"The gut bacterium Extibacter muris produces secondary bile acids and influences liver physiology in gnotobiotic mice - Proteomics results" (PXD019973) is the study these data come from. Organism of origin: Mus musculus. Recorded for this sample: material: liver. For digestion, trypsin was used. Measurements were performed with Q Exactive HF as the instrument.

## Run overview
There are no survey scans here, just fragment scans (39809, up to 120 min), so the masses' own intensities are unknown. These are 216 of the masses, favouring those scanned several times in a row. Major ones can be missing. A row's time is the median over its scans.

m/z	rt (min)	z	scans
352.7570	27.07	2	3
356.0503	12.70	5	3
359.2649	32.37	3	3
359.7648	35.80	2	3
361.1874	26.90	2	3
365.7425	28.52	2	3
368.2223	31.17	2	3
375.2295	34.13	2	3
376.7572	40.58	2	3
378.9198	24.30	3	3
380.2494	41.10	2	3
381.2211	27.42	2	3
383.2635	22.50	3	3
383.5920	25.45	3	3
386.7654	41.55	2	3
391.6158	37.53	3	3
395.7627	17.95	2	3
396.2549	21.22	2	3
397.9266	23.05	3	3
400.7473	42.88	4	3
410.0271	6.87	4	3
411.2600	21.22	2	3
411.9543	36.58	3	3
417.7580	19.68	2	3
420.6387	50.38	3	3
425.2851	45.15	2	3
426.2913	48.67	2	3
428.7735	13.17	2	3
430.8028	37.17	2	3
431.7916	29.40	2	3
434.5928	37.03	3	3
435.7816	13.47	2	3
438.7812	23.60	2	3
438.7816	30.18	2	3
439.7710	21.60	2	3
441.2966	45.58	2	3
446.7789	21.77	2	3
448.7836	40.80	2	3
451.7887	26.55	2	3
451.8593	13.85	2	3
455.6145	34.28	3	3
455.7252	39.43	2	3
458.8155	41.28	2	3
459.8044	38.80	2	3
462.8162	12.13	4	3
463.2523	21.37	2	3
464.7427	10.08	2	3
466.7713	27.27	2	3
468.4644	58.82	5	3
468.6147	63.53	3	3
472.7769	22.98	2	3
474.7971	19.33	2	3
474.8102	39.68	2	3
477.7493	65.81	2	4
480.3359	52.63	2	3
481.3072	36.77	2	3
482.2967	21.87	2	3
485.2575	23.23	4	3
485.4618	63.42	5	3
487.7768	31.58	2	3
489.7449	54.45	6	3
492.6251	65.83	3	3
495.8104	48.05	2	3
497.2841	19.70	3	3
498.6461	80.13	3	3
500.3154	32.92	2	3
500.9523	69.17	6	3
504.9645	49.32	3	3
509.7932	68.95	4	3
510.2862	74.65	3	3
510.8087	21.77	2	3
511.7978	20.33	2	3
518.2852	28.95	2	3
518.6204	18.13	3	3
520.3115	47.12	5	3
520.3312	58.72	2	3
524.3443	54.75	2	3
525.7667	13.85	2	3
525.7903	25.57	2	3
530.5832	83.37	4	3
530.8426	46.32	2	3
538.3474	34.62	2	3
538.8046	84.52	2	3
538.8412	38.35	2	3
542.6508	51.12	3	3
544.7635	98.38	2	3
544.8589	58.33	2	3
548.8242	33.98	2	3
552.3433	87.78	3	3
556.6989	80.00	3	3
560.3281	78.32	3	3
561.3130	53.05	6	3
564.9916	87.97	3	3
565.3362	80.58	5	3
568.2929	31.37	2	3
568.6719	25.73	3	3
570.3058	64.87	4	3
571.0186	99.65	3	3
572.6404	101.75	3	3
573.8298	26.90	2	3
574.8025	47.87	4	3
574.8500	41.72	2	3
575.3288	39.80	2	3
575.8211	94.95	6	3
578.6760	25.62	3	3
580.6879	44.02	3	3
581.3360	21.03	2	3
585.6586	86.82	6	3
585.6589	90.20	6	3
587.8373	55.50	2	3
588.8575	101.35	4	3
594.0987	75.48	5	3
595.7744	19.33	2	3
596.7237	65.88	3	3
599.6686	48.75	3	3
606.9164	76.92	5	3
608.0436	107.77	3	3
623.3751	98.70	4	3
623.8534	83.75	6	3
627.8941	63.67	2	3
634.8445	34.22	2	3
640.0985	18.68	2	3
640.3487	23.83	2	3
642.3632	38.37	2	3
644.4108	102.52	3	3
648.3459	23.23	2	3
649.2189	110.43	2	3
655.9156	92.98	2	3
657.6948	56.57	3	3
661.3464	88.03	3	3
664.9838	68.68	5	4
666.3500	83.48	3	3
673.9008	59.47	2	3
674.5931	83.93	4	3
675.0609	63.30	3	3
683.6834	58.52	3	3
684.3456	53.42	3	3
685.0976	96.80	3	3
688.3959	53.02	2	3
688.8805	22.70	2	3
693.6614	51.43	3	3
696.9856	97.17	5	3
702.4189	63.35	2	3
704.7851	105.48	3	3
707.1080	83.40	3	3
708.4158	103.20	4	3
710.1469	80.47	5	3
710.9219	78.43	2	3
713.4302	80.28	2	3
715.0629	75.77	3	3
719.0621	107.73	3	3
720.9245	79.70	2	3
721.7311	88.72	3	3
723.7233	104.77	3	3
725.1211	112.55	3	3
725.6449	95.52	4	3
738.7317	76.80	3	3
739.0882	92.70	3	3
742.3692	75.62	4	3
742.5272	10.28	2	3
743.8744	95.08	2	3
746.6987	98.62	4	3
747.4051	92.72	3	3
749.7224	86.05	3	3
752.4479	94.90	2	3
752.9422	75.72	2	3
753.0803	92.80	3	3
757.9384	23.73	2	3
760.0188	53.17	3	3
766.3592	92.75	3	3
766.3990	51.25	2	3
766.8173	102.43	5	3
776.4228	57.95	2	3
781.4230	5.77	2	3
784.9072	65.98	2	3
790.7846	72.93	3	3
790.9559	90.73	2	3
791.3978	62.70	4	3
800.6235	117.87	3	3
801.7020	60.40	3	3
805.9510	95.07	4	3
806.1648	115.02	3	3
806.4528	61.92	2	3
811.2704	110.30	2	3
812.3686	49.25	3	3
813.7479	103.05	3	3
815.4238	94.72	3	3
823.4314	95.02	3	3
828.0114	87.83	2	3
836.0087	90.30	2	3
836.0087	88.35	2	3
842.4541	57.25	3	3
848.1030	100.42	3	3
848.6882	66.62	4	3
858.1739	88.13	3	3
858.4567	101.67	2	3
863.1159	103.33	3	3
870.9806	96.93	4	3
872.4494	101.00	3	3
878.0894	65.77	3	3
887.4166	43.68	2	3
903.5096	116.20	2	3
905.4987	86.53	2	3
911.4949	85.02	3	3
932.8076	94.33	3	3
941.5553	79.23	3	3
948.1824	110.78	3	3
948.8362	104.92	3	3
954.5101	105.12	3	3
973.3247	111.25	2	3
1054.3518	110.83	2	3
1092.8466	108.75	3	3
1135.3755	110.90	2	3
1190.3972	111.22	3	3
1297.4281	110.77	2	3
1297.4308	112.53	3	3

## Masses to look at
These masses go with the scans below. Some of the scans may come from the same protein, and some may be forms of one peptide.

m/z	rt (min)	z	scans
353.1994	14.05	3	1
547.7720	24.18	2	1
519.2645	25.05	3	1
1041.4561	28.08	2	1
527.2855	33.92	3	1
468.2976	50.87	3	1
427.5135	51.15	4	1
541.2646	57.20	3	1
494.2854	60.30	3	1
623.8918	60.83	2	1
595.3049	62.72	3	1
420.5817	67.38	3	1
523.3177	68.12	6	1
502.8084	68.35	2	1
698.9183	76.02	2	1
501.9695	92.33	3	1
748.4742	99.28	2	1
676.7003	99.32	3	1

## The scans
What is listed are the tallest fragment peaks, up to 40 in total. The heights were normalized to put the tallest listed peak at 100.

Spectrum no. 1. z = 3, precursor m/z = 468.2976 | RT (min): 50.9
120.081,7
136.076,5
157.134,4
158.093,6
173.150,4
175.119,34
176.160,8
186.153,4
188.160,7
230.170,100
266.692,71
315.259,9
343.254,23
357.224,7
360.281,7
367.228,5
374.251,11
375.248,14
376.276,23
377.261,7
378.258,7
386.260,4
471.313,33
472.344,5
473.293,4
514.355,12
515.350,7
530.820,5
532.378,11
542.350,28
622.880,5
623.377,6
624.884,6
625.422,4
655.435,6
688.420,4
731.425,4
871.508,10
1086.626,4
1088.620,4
What each peak is: 175.119 y1, 532.378 y2, 266.692 y2^2, 530.820 y7^2, 343.254 b1, 471.313 b2, 542.350 b3, 655.435 b4, 871.508 b6, 158.093 y1-NH3, 515.350 y2-NH3, 731.425 y4-NH3, 315.259 a1, 514.355 a3, 473.293 int(DK[TMT6plex]), 230.170 tag ion
Ranked matches:
* [TMT6plex]-LQAITDK[TMT6plex]R | 0.99

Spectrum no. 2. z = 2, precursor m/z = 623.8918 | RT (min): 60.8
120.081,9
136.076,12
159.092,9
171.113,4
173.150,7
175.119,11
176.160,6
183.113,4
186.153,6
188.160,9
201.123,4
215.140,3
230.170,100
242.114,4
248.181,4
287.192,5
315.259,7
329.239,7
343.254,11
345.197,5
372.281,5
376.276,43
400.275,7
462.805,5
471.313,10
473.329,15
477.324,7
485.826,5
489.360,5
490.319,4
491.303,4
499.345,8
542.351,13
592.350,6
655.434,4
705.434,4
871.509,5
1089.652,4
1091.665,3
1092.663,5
Relative to scan 1, this peptide measures about 156.10 Da lighter. The peaks in common include that scan's b1, b2, b3, b4 and b6. Moved by the same mass: that scan's y2 to 376.276 (y1 here).
What each peak is: 376.276 y1, 491.303 y2, 592.350 y3, 705.434 y4, 343.254 b1, 471.313 b2, 542.351 b3, 655.434 b4, 871.509 b6, 315.259 a1, 230.170 tag ion
Ranked matches:
* [TMT6plex]-LQAITDK[TMT6plex] | 0.99

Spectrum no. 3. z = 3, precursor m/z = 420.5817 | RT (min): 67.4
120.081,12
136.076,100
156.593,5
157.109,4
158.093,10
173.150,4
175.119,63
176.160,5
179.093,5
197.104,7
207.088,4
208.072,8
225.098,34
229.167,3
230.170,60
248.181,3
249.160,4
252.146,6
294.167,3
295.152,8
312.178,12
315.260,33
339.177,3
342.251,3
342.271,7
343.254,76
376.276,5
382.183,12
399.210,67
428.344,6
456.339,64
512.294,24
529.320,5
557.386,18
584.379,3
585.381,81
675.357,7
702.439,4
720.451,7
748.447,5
What each peak is: 175.119 y1, 312.178 y2, 156.593 y2^2, 399.210 y3, 512.294 y4, 675.357 y5, 343.254 b1, 456.339 b2, 585.381 b3, 748.447 b4, 157.109 y1-H2O, 158.093 y1-NH3, 294.167 y2-H2O, 295.152 y2-NH3, 382.183 y3-NH3, 315.260 a1, 428.344 a2, 557.386 a3, 720.451 a4, 197.104 int(SH-CO), 207.088 int(SH-H2O), 225.098 int(SH), 136.076 Y immonium, 230.170 tag ion
Ranked matches:
* [TMT6plex]-ILEYISHR | 0.99

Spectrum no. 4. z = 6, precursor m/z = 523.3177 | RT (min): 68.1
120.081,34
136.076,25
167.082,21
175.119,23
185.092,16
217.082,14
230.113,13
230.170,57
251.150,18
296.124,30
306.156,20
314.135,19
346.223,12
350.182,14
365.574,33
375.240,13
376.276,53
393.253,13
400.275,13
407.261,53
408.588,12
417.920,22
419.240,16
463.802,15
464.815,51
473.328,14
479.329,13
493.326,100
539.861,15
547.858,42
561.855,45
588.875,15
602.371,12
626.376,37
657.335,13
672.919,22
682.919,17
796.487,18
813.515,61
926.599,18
What each peak is: 175.119 y1, 813.515 y5, 407.261 y5^2, 926.599 y6, 463.802 y6^2, 588.875 y8^2, 672.919 y10^2, 464.815 b4^2, 493.326 b5^2, 561.855 b6^2, 626.376 b7^2, 417.920 b7^3, 682.919 b8^2, 796.487 y5-NH3, 167.082 int(PS-H2O), 185.092 int(PS), 217.082 int(SE), 251.150 int(HL), 296.124 int(PSE-H2O), 306.156 int(PAH), 314.135 int(PSE), 419.240 int(LPAH), 230.170 tag ion
Ranked matches:
* [TMT6plex]-VK[TMT6plex]LEGHELPSELPAHLLPPSK[TMT6plex]R | 0.90

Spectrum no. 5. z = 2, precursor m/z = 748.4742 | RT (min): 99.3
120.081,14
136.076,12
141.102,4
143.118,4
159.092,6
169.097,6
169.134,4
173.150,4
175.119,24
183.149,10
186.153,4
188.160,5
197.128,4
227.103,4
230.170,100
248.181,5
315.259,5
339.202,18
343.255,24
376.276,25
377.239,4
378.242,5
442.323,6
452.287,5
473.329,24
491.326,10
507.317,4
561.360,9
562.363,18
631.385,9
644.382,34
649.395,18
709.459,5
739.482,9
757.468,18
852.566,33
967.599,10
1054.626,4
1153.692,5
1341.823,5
What each peak is: 175.119 y1, 739.482 y6, 852.566 y7, 1054.626 y9, 1153.692 y10, 343.255 b1, 442.323 b2, 644.382 b4, 757.468 b5, 967.599 b7, 315.259 a1, 339.202 int(PIQ), 452.287 int(IPIQ), 230.170 tag ion
Ranked matches:
* [TMT6plex]-LVSDIPIQLLR | 0.99

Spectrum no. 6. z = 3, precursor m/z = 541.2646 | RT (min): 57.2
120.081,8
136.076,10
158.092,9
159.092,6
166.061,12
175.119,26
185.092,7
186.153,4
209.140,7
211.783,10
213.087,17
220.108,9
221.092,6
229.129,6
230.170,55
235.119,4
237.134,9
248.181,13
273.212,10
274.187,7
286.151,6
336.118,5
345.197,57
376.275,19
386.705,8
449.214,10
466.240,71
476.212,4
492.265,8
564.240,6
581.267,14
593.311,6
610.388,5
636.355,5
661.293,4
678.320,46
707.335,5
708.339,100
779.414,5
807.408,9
What each peak is: none made
Ranked matches: unknown

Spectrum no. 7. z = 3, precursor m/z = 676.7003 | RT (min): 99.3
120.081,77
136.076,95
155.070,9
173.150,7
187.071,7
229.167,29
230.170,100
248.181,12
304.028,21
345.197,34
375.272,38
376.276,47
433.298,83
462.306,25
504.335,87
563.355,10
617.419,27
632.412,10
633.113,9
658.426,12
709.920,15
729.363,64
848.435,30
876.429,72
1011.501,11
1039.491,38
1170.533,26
What each peak is: 376.276 y1, 433.298 y2, 504.335 y3, 617.419 y4, 345.197 b1, 729.363 b5, 876.429 b6, 1039.491 b7, 1170.533 b8, 848.435 a6, 1011.501 a7, 120.081 F immonium, 136.076 Y immonium, 230.170 tag ion
Ranked matches:
* [TMT6plex]-DPETGFYMLQLAGK[TMT6plex] | 0.99

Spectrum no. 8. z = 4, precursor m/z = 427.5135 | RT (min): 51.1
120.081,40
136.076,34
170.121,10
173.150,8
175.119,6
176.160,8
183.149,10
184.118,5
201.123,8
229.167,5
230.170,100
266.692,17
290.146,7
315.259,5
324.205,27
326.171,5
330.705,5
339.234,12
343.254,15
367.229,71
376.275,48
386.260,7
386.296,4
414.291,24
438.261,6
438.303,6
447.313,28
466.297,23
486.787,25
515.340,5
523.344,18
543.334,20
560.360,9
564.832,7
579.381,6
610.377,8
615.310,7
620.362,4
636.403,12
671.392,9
What each peak is: 376.275 y1, 266.692 y2^2, 324.205 y3^2, 438.261 y5^2, 486.787 y6^2, 564.832 y8^2, 367.229 b1, 184.118 b1^2, 466.297 b2, 579.381 b3, 636.403 b4, 339.234 a1, 438.303 a2, 326.171 int(PLD), 230.170 tag ion
Ranked matches:
* [TMT6plex]-HVLGVPLDDRK[TMT6plex] | 0.99

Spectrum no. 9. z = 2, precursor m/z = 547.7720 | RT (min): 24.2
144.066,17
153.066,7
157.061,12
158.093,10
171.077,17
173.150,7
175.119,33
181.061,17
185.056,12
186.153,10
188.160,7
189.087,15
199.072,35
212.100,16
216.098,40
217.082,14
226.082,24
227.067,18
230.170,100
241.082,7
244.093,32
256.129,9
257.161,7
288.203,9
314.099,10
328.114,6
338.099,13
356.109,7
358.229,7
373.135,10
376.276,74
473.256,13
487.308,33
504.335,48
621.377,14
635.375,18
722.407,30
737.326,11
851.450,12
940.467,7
What each peak is: 376.276 y1, 504.335 y2, 635.375 y3, 722.407 y4, 851.450 y5, 244.093 b2, 373.135 b3, 487.308 y2-NH3, 226.082 b2-H2O, 227.067 b2-NH3, 356.109 b3-NH3, 216.098 a2, 189.087 int(ES-CO), 199.072 int(ES-H2O), 217.082 int(ES), 230.170 tag ion
Ranked matches:
* NEESMQK[TMT6plex] | 0.99

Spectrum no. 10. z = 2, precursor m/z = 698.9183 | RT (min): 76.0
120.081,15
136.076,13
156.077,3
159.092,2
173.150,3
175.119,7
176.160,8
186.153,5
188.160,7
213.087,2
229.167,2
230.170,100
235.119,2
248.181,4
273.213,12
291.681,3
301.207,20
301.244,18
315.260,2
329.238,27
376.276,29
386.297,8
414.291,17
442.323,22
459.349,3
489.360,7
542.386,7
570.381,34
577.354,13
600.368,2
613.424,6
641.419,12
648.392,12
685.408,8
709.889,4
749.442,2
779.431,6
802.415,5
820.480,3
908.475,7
What each peak is: 376.276 y1, 489.360 y2, 749.442 y4, 820.480 y5, 301.207 b1, 414.291 b2, 577.354 b3, 648.392 b4, 779.431 b5, 908.475 b6, 273.213 a1, 386.297 a2, 136.076 Y immonium, 230.170 tag ion
Ranked matches:
* [TMT6plex]-ALYAMEIK[TMT6plex] | 0.99

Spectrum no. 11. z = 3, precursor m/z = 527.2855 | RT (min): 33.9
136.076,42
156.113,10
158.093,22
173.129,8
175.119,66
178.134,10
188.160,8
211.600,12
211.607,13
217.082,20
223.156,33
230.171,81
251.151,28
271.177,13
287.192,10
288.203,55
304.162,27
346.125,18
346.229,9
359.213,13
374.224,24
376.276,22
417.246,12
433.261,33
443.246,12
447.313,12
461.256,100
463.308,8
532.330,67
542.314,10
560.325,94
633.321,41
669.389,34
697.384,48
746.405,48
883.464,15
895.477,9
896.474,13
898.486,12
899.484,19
What each peak is: 175.119 y1, 288.203 y2, 417.246 y3, 633.321 y5, 746.405 y6, 883.464 y7, 287.192 b1, 374.224 b2, 461.256 b3, 560.325 b4, 697.384 b5, 158.093 y1-NH3, 271.177 y2-NH3, 443.246 b3-H2O, 542.314 b4-H2O, 346.229 a2, 433.261 a3, 532.330 a4, 669.389 a5, 217.082 int(SE), 223.156 int(HL-CO), 251.151 int(HL), 346.125 int(SEE), 230.171 tag ion
Ranked matches:
* [TMT6plex]-GSSVHHLSEELR | 0.99

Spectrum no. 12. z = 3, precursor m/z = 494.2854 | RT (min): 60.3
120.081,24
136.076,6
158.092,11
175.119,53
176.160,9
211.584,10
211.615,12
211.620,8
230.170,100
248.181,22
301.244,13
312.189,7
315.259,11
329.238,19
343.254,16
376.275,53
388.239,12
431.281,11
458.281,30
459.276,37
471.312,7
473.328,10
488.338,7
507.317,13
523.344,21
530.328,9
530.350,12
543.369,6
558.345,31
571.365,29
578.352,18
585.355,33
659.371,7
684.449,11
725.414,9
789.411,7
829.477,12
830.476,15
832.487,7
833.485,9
What each peak is: 376.275 y1, 523.344 y2, 388.239 b2, 459.276 b3, 558.345 b4, 431.281 a3, 530.350 a4, 120.081 F immonium, 230.170 tag ion
Ranked matches:
* [TMT6plex]-GTAVVN[Deamidated]GEFK[TMT6plex] | 0.90
Looks chimeric with: [TMT6plex]-IAGNM[Oxidation]GLAMK[TMT6plex]/3 at m/z 493.95, with 471.312 b3, 507.317 y2, 578.352 y3, 585.355 b4, 789.411 b6

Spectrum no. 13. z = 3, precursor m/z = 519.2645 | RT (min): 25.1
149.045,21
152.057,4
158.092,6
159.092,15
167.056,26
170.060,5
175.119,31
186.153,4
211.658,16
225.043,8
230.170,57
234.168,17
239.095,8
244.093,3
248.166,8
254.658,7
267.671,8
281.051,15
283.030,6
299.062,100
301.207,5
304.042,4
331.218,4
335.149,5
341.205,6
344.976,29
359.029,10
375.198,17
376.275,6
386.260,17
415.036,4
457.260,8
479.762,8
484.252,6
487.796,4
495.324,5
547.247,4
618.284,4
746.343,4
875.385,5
What each peak is: 175.119 y1, 375.198 y3, 547.247 y5, 618.284 y6, 746.343 y7, 875.385 y8, 495.324 b2, 248.166 b2^2, 341.205 b3^2, 158.092 y1-NH3, 244.093 int(AGD), 159.092 W immonium, 230.170 tag ion
Ranked matches:
* HK[TMT6plex]WEQAGDAER | 0.99

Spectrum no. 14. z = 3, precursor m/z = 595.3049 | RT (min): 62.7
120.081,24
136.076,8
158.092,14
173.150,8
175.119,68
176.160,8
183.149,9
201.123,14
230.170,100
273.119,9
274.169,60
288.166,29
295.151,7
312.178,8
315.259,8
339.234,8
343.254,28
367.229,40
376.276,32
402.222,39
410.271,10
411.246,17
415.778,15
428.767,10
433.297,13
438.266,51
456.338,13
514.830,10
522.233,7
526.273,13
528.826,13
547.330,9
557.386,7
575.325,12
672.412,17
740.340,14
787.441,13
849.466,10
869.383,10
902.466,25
What each peak is: 175.119 y1, 312.178 y2, 411.246 y3, 526.273 y4, 343.254 b1, 456.338 b2, 557.386 b3, 672.412 b4, 787.441 b5, 902.466 b6, 158.092 y1-NH3, 295.151 y2-NH3, 315.259 a1, 230.170 tag ion
Ranked matches:
* [TMT6plex]-LLTDDDLNEDVHR | 0.99

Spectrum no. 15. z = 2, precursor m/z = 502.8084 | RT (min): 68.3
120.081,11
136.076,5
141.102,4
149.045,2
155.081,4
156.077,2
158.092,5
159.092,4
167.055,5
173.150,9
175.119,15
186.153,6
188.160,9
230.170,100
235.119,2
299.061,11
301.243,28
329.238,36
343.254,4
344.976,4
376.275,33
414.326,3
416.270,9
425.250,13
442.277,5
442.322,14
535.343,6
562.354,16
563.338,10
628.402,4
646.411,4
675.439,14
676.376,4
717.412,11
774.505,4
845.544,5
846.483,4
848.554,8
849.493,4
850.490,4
What each peak is: 175.119 y1, 442.277 y4, 676.376 y6, 329.238 b1, 416.270 b2, 563.338 b3, 717.412 b5, 158.092 y1-NH3, 425.250 y4-NH3, 301.243 a1, 535.343 a3, 120.081 F immonium, 230.170 tag ion
Ranked matches:
* [TMT6plex]-VSFPGLR | 0.95

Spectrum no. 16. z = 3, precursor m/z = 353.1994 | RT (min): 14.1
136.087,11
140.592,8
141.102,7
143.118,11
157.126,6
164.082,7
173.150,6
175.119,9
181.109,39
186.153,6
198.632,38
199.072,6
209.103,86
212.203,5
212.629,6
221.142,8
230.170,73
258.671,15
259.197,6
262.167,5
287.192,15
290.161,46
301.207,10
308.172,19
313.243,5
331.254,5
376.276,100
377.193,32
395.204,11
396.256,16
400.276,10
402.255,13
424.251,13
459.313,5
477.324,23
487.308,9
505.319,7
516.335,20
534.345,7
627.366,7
What each peak is: 376.276 y1, 477.324 y2, 534.345 y3, 209.103 b2, 308.172 b3, 395.204 b4, 459.313 y2-H2O, 516.335 y3-H2O, 258.671 y3-H2O^2, 290.161 b3-H2O, 377.193 b4-H2O, 181.109 a2, 230.170 tag ion
Ranked matches:
* HAVSEGTK[TMT6plex] | 0.99

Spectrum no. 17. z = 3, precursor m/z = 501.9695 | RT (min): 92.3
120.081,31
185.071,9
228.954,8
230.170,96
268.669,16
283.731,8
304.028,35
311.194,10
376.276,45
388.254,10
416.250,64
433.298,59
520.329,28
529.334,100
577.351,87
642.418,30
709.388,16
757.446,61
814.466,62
What each peak is: 376.276 y1, 433.298 y2, 520.329 y3, 577.351 y4, 416.250 b1, 529.334 b2, 642.418 b3, 757.446 b4, 814.466 b5, 388.254 a1, 230.170 tag ion
Ranked matches:
* [TMT6plex]-WLLDGIGSGK[TMT6plex] | 0.99

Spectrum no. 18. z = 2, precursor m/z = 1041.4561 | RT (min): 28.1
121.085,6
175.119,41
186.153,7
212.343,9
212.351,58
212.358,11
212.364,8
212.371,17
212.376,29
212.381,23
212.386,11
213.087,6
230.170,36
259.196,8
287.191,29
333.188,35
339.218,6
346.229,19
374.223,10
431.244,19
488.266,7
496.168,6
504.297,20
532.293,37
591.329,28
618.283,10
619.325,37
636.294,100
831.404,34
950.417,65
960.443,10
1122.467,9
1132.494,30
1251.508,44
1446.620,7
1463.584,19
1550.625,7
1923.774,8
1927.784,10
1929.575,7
What each peak is: 175.119 y1, 333.188 y3, 636.294 y6, 950.417 y9, 1122.467 y11, 1251.508 y12, 1463.584 y14, 1550.625 y15, 287.191 b1, 374.223 b2, 431.244 b3, 532.293 b4, 619.325 b5, 831.404 b7, 960.443 b8, 1132.494 b10, 1446.620 b13, 618.283 y6-H2O, 259.196 a1, 346.229 a2, 504.297 a4, 591.329 a5, 213.087 int(PD), 230.170 tag ion
Ranked matches:
* [TMT6plex]-GSGTSPDEGDAQDSSESAR | 0.99

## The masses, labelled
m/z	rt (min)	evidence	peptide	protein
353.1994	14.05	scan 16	HAVSEGTK[TMT6plex]	H2bc4 (or a close relative)
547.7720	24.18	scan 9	NEESMQK[TMT6plex]	Cyp7b1
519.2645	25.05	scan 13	HK[TMT6plex]WEQAGDAER	H2-K1
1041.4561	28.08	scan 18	[TMT6plex]-GSGTSPDEGDAQDSSESAR	Eppk1
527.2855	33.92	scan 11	[TMT6plex]-GSSVHHLSEELR	Eppk1
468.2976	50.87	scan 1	[TMT6plex]-LQAITDK[TMT6plex]R	Palmd
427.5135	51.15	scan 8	[TMT6plex]-HVLGVPLDDRK[TMT6plex]	Slc2a2
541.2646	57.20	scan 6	unknown	-
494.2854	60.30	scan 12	[TMT6plex]-GTAVVN[Deamidated]GEFK[TMT6plex]	Prdx3
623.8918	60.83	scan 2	[TMT6plex]-LQAITDK[TMT6plex]	Palmd
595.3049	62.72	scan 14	[TMT6plex]-LLTDDDLNEDVHR	Cyp7b1
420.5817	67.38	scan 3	[TMT6plex]-ILEYISHR	Lactb2
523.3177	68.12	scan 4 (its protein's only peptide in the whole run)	[TMT6plex]-VK[TMT6plex]LEGHELPSELPAHLLPPSK[TMT6plex]R	Ehd3 (rests on one peptide)
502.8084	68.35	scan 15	[TMT6plex]-VSFPGLR	Eppk1
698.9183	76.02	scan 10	[TMT6plex]-ALYAMEIK[TMT6plex]	Palmd
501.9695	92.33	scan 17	[TMT6plex]-WLLDGIGSGK[TMT6plex]	Palmd
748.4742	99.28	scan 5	[TMT6plex]-LVSDIPIQLLR	Cyp7b1
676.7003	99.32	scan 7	[TMT6plex]-DPETGFYMLQLAGK[TMT6plex]	Eppk1

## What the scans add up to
- Scans 1, 2, 10 and 17: 4 peptides of Palmdelphin (Palmd, Q9JHU2). These scans cover residues 11-18, 50-59 and 171-178 of its 551 residues.
- Scans 5, 9 and 14: 3 peptides of Cytochrome P450 7B1 (Cyp7b1, Q60991). These scans cover residues 126-138 and 224-241 of its 507 residues.
- Scans 7, 11, 15 and 18: 4 peptides of Epiplakin (Eppk1, Q8R0W0). These scans cover residues 2415-2440, 2602-2620 and 2695-2701 of its 6548 residues.